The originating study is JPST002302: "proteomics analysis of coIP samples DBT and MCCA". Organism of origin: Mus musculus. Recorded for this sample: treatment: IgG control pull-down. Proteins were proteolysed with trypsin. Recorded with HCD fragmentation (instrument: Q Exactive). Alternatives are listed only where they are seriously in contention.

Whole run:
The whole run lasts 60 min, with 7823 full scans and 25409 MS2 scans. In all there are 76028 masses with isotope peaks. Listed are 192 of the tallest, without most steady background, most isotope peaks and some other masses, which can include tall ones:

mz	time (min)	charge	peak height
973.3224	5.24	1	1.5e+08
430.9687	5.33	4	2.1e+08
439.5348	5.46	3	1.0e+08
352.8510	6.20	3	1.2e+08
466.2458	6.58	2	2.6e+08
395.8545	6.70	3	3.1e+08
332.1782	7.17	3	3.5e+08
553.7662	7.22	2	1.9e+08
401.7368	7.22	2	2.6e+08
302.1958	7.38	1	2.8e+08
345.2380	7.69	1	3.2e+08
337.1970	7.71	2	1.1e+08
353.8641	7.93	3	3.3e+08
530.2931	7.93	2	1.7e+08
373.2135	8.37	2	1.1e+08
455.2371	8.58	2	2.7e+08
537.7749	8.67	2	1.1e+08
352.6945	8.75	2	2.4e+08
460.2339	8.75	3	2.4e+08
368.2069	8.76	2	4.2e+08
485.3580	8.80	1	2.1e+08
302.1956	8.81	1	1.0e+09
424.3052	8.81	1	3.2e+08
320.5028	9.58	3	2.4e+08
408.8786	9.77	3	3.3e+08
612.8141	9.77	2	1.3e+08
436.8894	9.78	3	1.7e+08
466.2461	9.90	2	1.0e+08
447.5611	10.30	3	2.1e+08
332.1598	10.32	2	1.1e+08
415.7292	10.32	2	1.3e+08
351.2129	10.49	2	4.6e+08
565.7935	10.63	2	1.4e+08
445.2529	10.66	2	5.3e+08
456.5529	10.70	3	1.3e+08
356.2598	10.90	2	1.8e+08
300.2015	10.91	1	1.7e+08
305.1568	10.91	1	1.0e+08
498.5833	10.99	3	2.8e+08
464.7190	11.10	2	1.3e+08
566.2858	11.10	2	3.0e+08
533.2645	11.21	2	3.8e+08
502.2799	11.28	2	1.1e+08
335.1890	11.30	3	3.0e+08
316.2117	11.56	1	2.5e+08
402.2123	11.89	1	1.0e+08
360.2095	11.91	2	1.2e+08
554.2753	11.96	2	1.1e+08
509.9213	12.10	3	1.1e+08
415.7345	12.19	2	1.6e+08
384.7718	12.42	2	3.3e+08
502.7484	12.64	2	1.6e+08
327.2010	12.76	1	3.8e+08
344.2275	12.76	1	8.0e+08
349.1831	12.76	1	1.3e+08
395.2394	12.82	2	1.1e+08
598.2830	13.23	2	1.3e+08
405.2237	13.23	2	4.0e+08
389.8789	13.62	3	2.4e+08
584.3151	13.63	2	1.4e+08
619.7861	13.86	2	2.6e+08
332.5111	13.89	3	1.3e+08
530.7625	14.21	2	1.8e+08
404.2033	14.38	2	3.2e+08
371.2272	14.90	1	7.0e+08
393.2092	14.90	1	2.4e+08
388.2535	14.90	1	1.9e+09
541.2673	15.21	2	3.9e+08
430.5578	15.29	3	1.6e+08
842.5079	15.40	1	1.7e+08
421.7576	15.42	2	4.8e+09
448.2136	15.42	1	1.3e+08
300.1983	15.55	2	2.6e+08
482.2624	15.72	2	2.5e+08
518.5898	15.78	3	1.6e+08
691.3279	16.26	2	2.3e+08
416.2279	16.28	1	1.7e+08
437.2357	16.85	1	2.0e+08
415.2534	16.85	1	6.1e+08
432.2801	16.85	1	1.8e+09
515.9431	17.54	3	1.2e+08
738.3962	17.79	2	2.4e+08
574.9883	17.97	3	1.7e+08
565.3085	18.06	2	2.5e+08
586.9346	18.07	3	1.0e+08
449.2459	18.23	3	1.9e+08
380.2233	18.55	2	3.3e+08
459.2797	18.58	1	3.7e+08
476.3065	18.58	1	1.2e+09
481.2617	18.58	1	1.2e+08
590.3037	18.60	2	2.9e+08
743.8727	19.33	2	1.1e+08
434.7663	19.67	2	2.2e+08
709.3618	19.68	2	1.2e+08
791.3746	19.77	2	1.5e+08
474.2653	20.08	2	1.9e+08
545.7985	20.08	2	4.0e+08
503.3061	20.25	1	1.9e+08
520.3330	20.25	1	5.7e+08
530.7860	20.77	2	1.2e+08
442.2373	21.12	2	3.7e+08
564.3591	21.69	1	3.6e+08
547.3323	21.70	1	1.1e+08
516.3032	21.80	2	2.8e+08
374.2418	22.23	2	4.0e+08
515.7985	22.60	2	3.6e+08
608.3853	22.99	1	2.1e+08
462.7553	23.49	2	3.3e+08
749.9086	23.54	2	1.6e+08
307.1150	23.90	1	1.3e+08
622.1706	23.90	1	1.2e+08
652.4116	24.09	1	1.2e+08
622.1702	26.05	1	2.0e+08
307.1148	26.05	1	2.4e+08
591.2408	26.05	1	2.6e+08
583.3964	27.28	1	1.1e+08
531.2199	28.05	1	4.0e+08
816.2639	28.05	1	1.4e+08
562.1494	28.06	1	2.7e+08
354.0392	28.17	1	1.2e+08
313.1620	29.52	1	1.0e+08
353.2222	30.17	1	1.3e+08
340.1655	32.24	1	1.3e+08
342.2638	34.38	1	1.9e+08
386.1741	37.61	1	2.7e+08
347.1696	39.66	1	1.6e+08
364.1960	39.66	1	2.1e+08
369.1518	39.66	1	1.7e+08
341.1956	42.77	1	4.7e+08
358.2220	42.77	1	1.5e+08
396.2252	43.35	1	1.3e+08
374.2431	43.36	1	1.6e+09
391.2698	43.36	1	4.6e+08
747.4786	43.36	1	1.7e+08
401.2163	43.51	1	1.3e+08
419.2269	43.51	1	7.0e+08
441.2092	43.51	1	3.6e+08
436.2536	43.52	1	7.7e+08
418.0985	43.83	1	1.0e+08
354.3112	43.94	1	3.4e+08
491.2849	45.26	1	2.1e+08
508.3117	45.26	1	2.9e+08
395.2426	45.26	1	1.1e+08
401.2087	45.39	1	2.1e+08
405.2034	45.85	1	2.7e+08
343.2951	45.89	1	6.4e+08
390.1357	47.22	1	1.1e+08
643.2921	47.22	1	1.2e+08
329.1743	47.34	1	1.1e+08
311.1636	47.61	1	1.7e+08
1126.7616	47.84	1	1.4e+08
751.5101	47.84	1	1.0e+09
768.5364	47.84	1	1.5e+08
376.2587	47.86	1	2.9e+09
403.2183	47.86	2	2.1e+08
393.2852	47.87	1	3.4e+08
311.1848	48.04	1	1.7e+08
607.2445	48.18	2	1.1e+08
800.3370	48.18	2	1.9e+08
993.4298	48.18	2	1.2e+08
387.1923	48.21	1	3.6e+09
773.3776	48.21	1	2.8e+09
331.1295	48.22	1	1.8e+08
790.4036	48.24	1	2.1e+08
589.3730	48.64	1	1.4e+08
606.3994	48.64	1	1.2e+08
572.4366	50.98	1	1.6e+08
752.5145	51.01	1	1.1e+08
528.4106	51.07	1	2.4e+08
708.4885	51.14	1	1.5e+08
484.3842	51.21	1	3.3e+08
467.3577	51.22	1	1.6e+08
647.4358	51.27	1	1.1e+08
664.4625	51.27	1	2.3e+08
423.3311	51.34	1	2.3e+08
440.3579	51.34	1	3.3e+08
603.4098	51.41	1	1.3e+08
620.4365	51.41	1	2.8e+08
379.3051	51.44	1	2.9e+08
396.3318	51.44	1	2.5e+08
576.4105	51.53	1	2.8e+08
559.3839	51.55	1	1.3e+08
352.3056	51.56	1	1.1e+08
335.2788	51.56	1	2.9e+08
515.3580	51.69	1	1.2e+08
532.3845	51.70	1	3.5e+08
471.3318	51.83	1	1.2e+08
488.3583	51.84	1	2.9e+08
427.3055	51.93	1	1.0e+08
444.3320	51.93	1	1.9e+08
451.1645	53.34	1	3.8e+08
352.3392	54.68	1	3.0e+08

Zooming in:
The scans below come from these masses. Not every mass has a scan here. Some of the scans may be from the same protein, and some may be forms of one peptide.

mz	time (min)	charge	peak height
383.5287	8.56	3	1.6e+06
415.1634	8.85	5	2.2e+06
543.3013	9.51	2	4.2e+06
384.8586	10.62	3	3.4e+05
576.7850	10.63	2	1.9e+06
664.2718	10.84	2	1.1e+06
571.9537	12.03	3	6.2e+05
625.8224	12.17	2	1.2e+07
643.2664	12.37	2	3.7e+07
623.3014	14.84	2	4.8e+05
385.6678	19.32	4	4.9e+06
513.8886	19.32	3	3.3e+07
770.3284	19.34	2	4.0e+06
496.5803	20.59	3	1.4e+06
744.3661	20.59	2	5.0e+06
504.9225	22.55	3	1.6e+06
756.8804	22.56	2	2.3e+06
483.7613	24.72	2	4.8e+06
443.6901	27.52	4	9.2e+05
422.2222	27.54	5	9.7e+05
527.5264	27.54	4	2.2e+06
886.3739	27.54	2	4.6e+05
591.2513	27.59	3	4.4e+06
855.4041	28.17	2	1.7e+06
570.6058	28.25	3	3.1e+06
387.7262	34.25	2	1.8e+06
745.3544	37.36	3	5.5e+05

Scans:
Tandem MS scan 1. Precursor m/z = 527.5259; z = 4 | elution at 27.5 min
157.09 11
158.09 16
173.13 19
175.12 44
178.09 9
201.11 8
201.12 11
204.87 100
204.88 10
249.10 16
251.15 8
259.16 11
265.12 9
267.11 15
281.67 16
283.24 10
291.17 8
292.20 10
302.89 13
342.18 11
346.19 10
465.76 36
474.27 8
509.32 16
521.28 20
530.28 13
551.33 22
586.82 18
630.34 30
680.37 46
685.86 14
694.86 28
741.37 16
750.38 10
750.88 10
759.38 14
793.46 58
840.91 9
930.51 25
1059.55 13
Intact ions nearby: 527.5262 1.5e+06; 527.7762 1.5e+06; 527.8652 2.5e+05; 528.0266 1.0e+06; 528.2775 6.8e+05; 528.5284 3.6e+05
Interpretation: LKNAYEESLEHLETFKR
Assignment confidence: 0.99
Fragment matches: y1-NH3 158.09, int SL-CO 173.13, y1 175.12, int SL 201.12, int EH-H2O 249.10, int HL 251.15, int EH 267.11, y7^2 465.76, y8-H2O^2 521.28, y8^2 530.28, y4 551.33, y9^2 586.82, y10^2 630.34, y5 680.37, y11-H2O^2 685.86, y11^2 694.86, y12-H2O^2 750.38, y12-H2O^2 13C 750.88, y12^2 759.38, y6 793.46, y13^2 840.91, y7 930.51, y8 1059.55

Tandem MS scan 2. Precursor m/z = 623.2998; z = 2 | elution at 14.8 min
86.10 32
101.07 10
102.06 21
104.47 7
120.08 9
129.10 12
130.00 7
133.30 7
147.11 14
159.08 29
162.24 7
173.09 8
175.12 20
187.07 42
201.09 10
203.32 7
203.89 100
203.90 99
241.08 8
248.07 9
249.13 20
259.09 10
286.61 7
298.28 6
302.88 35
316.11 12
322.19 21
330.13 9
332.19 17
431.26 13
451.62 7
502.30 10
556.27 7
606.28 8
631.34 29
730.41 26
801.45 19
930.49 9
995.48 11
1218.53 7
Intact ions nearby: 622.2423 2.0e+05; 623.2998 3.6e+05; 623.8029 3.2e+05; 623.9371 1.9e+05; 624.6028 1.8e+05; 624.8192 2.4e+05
Interpretation: DAEEAVEAVNAK
Assignment confidence: 0.99
Fragment matches: Imm-E 102.06, y1-H2O 129.10, y1 147.11, a2 159.08, b2 187.07, b3 316.11, int AEE 330.13, y3 332.19, y4 431.26, y5 502.30, y6 631.34, y7 730.41, y8 801.45, y9 930.49

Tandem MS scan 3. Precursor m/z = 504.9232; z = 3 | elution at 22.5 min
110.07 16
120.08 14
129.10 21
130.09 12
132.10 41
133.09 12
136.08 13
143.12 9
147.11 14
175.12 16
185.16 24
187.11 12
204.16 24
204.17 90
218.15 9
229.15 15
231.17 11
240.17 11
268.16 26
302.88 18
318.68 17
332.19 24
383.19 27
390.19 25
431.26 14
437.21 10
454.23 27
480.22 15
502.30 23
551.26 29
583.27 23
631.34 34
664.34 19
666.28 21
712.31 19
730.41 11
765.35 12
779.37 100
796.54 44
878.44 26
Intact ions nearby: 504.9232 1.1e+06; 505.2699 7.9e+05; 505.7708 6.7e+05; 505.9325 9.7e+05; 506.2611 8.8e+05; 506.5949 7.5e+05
Against scan 2, the neutral mass is about 267.16 Da heavier. Recurring here: scan 2's y1, y3, y4, y5, y6 and y7. Shifted by that mass: that scan's b2 to 454.23 (b4 here), b3 to 583.27 (b5 here).
Interpretation: (+26)-LQDAEEAVEAVNAK
Assignment confidence: 0.90
Fragment matches: y1-H2O 129.10, y1-NH3 130.09, y1 147.11, y2 218.15, a2 240.17, b2 268.16, y3 332.19, b3 383.19, y4 431.26, b4 454.23, y5 502.30, b5 583.27, y6 631.34, b6 712.31, y7 730.41

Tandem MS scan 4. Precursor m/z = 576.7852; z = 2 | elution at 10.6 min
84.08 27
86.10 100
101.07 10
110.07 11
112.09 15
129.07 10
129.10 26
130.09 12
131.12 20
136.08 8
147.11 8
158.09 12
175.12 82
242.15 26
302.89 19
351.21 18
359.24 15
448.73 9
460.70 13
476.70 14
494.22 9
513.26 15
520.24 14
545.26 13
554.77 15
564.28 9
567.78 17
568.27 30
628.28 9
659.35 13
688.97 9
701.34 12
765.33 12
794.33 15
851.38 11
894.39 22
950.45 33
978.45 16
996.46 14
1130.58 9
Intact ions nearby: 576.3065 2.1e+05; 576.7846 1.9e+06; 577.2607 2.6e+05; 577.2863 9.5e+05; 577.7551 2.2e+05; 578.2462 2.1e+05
Interpretation: LQTENGELAR plus a sodium ion in place of a proton (+21.982 Da), site not determined
Assignment confidence: 0.90
Fragment matches: Imm-L/I 86.10, Imm-Q 101.07, Imm-R-NH3 112.09, y1-NH3 158.09, y1 175.12, b2 242.15, y3 359.24, b4 494.22, y9^2 520.24, precursor-H2O^2 567.78, precursor-NH3^2 568.27, y6 659.35, b7 794.33, y8-NH3 894.39, a9 950.45, b9 978.45

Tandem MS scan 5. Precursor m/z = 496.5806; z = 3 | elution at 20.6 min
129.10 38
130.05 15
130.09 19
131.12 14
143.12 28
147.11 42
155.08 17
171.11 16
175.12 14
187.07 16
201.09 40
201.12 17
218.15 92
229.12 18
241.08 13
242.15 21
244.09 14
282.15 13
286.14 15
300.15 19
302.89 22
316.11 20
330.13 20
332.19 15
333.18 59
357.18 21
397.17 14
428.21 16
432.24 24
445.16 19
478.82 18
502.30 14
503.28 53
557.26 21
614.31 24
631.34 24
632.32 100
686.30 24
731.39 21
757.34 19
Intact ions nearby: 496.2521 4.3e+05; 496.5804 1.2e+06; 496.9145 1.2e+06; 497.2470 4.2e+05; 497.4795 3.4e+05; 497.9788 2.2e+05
Interpretation: LQDAEEAVEAVN(deam)AK
Assignment confidence: 0.98
Fragment matches: y1-H2O 129.10, y1-NH3 130.09, int AV-CO 143.12, y1 147.11, int AV 171.11, int DA 187.07, int AE 201.09, y2-NH3 201.12, y2 218.15, int VE 229.12, b2 242.15, int QD 244.09, int EAV-H2O 282.15, int AVN(deam) 286.14, int EAV 300.15, int DAE 316.11, int AEE 330.13, y3 333.18, b3 357.18, b4 428.21, y4 432.24, int DAEE 445.16, y5 503.28, b5 557.26, y6-H2O 614.31, y6 632.32, b6 686.30, y7 731.39, b7 757.34

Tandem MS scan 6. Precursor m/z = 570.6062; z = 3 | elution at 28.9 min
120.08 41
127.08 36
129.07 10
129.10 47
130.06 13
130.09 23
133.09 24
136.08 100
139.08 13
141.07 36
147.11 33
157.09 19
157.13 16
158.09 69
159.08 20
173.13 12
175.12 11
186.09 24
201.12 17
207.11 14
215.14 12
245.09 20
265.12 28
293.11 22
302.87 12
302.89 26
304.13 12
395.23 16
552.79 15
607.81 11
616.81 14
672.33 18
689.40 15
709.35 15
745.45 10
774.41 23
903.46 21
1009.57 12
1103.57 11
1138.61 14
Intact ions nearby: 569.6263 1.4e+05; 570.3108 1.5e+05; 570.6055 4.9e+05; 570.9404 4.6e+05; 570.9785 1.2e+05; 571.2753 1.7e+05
Interpretation: NAYEESLEHLETFK
Assignment confidence: 0.99
Fragment matches: Imm-F 120.08, y1-H2O 129.10, y1-NH3 130.09, Imm-Y 136.08, y1 147.11, a2 158.09, int SL-CO 173.13, b2 186.09, int SL 201.12, int YE-CO 265.12, int YE 293.11, y3 395.23, y10-H2O^2 607.81, y10^2 616.81, y11-H2O^2 672.33, y6 774.41, y7 903.46, y9 1103.57

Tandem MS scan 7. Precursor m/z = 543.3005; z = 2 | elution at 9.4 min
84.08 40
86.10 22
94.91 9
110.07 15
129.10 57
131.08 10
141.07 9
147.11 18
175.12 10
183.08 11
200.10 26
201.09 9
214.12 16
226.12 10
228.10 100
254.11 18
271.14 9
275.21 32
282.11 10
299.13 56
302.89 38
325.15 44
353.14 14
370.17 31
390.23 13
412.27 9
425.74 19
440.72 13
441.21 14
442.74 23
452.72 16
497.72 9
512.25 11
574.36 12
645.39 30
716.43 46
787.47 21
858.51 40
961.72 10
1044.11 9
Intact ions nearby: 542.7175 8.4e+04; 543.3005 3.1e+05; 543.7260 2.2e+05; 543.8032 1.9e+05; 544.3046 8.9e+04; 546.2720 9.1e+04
Interpretation: (+26)-SNAAAAALDKK
Assignment confidence: 0.80
Fragment matches: Imm-K-NH3 84.08, Imm-L/I 86.10, y1-H2O 129.10, y1 147.11, a2 200.10, int AAA 214.12, b2 228.10, a3 271.14, y2 275.21, b3-NH3 282.11, b3 299.13, b4-NH3 353.14, b4 370.17, y3 390.23, b5 441.21, b6 512.25, y5 574.36, y6 645.39, y7 716.43, y8 787.47, y9 858.51

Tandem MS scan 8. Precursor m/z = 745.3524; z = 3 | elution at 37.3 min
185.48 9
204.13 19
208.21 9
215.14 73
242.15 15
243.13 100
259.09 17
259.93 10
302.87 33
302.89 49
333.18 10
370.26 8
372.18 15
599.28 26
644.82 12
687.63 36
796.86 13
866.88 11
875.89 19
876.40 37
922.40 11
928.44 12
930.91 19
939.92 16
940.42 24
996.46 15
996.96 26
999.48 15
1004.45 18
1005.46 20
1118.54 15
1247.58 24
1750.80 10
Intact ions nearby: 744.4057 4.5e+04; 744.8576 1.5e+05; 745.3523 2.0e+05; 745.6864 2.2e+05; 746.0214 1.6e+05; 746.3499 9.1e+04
Interpretation: LELQSALEEAEASLEHEEGK, carrying a sodium ion in place of a proton (+21.982 Da) at an undetermined site
Assignment confidence: 0.40
Fragment matches: y2 204.13, a2 215.14, int LQ 242.15, b2 243.13, int EE 259.09, y3 333.18, y5 599.28, y14^2 796.86, y16-H2O^2 866.88, y16^2 875.89, y8 928.44, y17-H2O^2 930.91, y17^2 939.92, y17^2 13C 940.42, y18^2 996.46, y18^2 13C 996.96, y9 999.48, y16 1750.80

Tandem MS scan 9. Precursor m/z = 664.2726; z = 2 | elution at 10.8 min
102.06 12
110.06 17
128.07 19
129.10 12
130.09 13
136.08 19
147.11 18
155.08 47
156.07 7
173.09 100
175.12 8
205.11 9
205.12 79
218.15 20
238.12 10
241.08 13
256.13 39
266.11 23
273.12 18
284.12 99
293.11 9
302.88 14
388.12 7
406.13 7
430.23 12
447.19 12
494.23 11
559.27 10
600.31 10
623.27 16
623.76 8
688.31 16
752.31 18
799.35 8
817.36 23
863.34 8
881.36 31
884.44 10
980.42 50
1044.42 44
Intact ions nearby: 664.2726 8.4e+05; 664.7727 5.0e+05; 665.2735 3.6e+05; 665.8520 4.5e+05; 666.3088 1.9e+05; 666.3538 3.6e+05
Interpretation: (+26)-EQYEEEM(ox)EAK
Assignment confidence: 0.90
Fragment matches: Imm-E 102.06, a1 128.07, y1-H2O 129.10, y1-NH3 130.09, Imm-Y 136.08, y1 147.11, b1 156.07, y2 218.15, a2 256.13, b2-H2O 266.11, b2 284.12, int YE 293.11, int EEM(ox)-H2O 388.12, int EEM(ox) 406.13, y4-CH4SO 430.23, b3 447.19, y4 494.23, y5-CH4SO 559.27, y5 623.27, y6-CH4SO 688.31, y6 752.31, y7-CH4SO 817.36, y7-H2O 863.34, y7 881.36, y8-CH4SO 980.42, y8 1044.42

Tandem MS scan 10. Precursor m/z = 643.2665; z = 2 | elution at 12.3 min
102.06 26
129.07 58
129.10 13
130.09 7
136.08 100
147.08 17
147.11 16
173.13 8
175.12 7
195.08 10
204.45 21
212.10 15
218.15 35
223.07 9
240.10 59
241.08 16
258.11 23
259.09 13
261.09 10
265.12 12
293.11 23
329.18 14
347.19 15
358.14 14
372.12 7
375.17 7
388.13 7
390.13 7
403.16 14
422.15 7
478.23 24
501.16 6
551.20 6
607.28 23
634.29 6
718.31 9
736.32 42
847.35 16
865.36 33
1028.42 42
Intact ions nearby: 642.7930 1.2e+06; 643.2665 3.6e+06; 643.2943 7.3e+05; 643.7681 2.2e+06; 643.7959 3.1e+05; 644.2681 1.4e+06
Interpretation: EQYEEEMEAK
Assignment confidence: 0.99
Fragment matches: a1 102.06, y1-H2O 129.10, y1-NH3 130.09, Imm-Y 136.08, y1 147.11, y2 218.15, b2-H2O 240.10, b2-NH3 241.08, b2 258.11, int EE 259.09, int EM 261.09, int YE-CO 265.12, int YE 293.11, y3-H2O 329.18, y3 347.19, int EEM-H2O 372.12, int EEE 388.13, int EEM 390.13, b3-H2O 403.16, int YEE 422.15, y4 478.23, int YEEE 551.20, y5 607.28, y6-H2O 718.31, y6 736.32, y7-H2O 847.35, y7 865.36, y8 1028.42

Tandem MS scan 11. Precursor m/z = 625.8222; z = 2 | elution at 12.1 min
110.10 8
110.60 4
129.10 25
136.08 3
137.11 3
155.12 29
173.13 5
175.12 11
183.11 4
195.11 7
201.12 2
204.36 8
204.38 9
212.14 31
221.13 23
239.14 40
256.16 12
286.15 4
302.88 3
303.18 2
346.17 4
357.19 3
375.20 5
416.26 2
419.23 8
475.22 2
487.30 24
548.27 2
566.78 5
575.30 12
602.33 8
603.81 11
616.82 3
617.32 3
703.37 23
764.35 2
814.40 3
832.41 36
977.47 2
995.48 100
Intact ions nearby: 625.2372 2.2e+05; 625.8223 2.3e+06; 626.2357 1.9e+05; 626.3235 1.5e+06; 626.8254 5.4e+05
Interpretation: (+26)-TKYETDAIQR
Assignment confidence: 0.70
Fragment matches: Imm-Y 136.08, y1 175.12, b2-NH3 239.14, b2 256.16, y2-NH3 286.15, y2 303.18, y3 416.26, b3 419.23, y4 487.30, b4 548.27, y5 602.33, precursor-H2O^2 616.82, precursor-H2O^2 13C 617.32, y6 703.37, b6 764.35, y7-H2O 814.40, y7 832.41, y8-H2O 977.47, y8 995.48

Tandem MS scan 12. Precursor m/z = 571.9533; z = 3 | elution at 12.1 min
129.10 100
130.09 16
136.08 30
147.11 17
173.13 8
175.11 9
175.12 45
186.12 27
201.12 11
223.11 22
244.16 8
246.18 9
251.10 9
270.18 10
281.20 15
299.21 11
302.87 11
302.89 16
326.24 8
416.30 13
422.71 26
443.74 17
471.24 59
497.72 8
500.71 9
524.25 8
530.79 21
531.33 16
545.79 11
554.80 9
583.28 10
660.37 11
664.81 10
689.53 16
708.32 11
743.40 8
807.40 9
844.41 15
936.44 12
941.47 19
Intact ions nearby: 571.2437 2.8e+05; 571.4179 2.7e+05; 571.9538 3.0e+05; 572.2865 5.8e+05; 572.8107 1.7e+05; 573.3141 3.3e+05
Interpretation: GKLSYTQQ(deam)M(ox)EDLKR
Assignment confidence: 0.90
Could also be: GKLSYTQ(deam)QM(ox)EDLKR (0.10)
Fragment matches (best match): Imm-Y 136.08, y1 175.12, b2 186.12, b3-H2O 281.20, b3 299.21, y3 416.30, y8-NH3^2 524.25, y4 531.33, y9^2 583.28, y5 660.37, y10^2 664.81, y11^2 708.32, y6-CH4SO 743.40, y6 807.40, y7 936.44

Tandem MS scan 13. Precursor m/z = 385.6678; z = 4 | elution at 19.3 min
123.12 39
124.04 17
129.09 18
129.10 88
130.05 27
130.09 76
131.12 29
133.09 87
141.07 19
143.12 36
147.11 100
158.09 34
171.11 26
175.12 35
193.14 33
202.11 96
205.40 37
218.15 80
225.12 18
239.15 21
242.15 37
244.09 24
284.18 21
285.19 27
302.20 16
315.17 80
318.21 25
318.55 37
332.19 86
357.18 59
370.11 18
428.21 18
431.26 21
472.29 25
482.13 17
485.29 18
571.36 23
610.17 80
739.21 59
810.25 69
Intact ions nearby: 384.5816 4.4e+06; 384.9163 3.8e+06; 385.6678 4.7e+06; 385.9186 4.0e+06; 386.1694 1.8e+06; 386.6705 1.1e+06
Relative to scan 3, this peptide measures about 26.89 Da heavier. The peaks in common include that scan's y1, y2, y3 and y4. Shifted by that mass: scan 3's b5 to 610.17, b6 to 739.21.
Interpretation: LQDAEEAVEAVNAK, carrying an iron(III) ion in place of three protons (+52.911 Da) at an undetermined site
Assignment confidence: 0.90
Fragment matches: y1-H2O 129.10, y1-NH3 130.09, int AV-CO 143.12, y1 147.11, int AV 171.11, y2 218.15, b2-NH3 225.12, b2 242.15, int QD 244.09, y3-NH3 315.17, y3 332.19, b3 357.18, b4 428.21, y4 431.26, b5 610.17, b6 739.21, b7 810.25

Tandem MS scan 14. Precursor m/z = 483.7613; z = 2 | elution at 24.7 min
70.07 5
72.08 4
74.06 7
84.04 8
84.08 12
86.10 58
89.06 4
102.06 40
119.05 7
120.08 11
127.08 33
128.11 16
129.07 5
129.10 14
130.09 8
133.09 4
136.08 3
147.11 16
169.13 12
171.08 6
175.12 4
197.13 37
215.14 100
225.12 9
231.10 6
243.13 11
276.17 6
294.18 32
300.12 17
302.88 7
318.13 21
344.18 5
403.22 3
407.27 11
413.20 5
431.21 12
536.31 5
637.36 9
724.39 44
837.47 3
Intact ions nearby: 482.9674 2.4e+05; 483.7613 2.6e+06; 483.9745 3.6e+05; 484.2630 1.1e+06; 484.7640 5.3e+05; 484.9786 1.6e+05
Interpretation: (ac)-SLSTELFK
Assignment confidence: 0.45
Could also be: (ac)-SLSTEIFK (0.45)
Fragment matches (best match): Imm-T 74.06, Imm-E-H2O 84.04, Imm-K-NH3 84.08, Imm-L/I 86.10, a1 102.06, Imm-F 120.08, y1-H2O 129.10, y1-NH3 130.09, y1 147.11, a2 215.14, b2-H2O 225.12, int TE 231.10, b2 243.13, y2-H2O 276.17, y2 294.18, int STE-H2O 300.12, int STE 318.13, int TEL 344.18, a4 403.22, y3 407.27, b4-H2O 413.20, b4 431.21, y4 536.31, y5 637.36, y6 724.39, y7 837.47

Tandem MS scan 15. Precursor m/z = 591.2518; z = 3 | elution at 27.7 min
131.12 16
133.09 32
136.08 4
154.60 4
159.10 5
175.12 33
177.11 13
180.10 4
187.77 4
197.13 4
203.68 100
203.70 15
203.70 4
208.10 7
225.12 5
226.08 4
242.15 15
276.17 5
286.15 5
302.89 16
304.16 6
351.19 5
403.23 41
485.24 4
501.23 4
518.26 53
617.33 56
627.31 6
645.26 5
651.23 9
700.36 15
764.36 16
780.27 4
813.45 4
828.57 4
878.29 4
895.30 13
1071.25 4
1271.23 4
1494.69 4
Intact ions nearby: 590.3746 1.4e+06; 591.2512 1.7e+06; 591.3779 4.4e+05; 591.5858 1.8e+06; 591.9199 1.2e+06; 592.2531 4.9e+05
Interpretation: LQNEIEDLM(ox)VDVER with an iron(III) ion in place of three protons (+52.911 Da) (unlocalised)
Assignment confidence: 0.90
Fragment matches: y1 175.12, b2-NH3 225.12, b2 242.15, y2-H2O 286.15, y2 304.16, y3 403.23, y4-NH3 501.23, y4 518.26, y5 617.33, b5 651.23, y6-CH4SO 700.36, y6 764.36, b6 780.27, y7-CH4SO 813.45, b7 895.30

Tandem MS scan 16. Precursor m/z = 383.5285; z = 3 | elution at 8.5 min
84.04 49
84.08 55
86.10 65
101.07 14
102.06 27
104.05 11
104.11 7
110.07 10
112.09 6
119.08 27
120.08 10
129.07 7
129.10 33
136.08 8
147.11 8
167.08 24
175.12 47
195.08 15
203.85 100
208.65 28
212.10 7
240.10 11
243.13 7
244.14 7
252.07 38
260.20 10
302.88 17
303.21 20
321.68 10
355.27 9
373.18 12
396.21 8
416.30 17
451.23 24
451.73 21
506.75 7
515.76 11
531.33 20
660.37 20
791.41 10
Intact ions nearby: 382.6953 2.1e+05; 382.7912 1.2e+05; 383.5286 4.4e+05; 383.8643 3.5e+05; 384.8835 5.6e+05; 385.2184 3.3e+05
Compared with scan 12, the neutral mass is about 565.27 Da lighter. Shared peaks include scan 12's y1, y3, y4 and y5.
Interpretation: TQQMEDLKR
Assignment confidence: 0.99
Fragment matches: Imm-E-H2O 84.04, Imm-K-NH3 84.08, Imm-L/I 86.10, Imm-Q 101.07, Imm-E 102.06, Imm-M 104.05, Imm-R-NH3 112.09, y1 175.12, y3^2 208.65, b2-H2O 212.10, y2 303.21, y5-H2O^2 321.68, y6^2 396.21, y3 416.30, y7-H2O^2 451.23, y7-NH3^2 451.73, y8-NH3^2 515.76, y4 531.33, y5 660.37, y6 791.41

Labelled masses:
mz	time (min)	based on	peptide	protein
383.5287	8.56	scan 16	TQQMEDLKR	Myh6
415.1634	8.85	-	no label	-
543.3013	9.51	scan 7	(+26)-SNAAAAALDKK (uncertain)	Myh6 (or a close relative), if the peptide is right
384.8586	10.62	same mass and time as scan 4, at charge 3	LQTENGELAR with a sodium ion in place of a proton (+21.982 Da); the site is not settled	Myh6
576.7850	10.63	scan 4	LQTENGELAR with a sodium ion in place of a proton (+21.982 Da) (unlocalised)	Myh6
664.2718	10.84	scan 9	(+26)-EQYEEEM(ox)EAK	Myh6
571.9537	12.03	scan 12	GKLSYTQQ(deam)M(ox)EDLKR (site uncertain)	Myh6
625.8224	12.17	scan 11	(+26)-TKYETDAIQR (uncertain)	Myh6 (or a close relative), if the peptide is right
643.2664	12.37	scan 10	EQYEEEMEAK	Myh6
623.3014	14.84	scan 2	DAEEAVEAVNAK	Myh6 (or a close relative)
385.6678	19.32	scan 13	LQDAEEAVEAVNAK plus an iron(III) ion in place of three protons (+52.911 Da), site not determined	Myh6 (or a close relative)
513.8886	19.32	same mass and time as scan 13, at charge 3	LQDAEEAVEAVNAK + an iron(III) ion in place of three protons (+52.911 Da) (site open)	Myh6 (or a close relative)
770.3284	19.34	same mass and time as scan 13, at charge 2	LQDAEEAVEAVNAK and an iron(III) ion in place of three protons (+52.911 Da), position not fixed by the fragments	Myh6 (or a close relative)
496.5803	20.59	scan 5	LQDAEEAVEAVN(deam)AK	Myh6 (or a close relative)
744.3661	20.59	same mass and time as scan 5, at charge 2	LQDAEEAVEAVN(deam)AK	Myh6 (or a close relative)
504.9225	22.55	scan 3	(+26)-LQDAEEAVEAVNAK	Myh6 (or a close relative)
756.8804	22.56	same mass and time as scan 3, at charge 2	(+26)-LQDAEEAVEAVNAK	Myh6 (or a close relative)
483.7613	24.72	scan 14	(ac)-SLSTELFK (I or L uncertain)	Myh6 (or a close relative)
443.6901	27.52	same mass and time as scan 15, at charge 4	LQNEIEDLM(ox)VDVER with an iron(III) ion in place of three protons (+52.911 Da); the site is not settled	Myh6 (or a close relative)
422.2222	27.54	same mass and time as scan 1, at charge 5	LKNAYEESLEHLETFKR	Myh6 (or a close relative)
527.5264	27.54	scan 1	LKNAYEESLEHLETFKR	Myh6 (or a close relative)
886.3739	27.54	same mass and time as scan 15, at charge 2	LQNEIEDLM(ox)VDVER, carrying an iron(III) ion in place of three protons (+52.911 Da) at an undetermined site	Myh6 (or a close relative)
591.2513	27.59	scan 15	LQNEIEDLM(ox)VDVER with an iron(III) ion in place of three protons (+52.911 Da); the site is not settled	Myh6 (or a close relative)
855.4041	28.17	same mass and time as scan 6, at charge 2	NAYEESLEHLETFK	Myh6 (or a close relative)
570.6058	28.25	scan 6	NAYEESLEHLETFK	Myh6 (or a close relative)
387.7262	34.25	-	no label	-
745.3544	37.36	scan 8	LELQSALEEAEASLEHEEGK + a sodium ion in place of a proton (+21.982 Da) (site open) (only a guess)	Myh6 (or a close relative), if the peptide is right

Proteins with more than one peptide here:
- Scans 1, 2, 3, 4, 5, 6, 9, 10, 12, 13, 14, 15 and 16: 10 peptides of Myosin-6 (Myh6, Q02566). These scans cover residues 1282-1291, 1306-1319, 1347-1356, 1399-1412, 1423-1436 and 1478-1502 of its 1938 residues. 6 of the peptides could also come from a close relative. Scans 7, 8 and 11 may belong here too.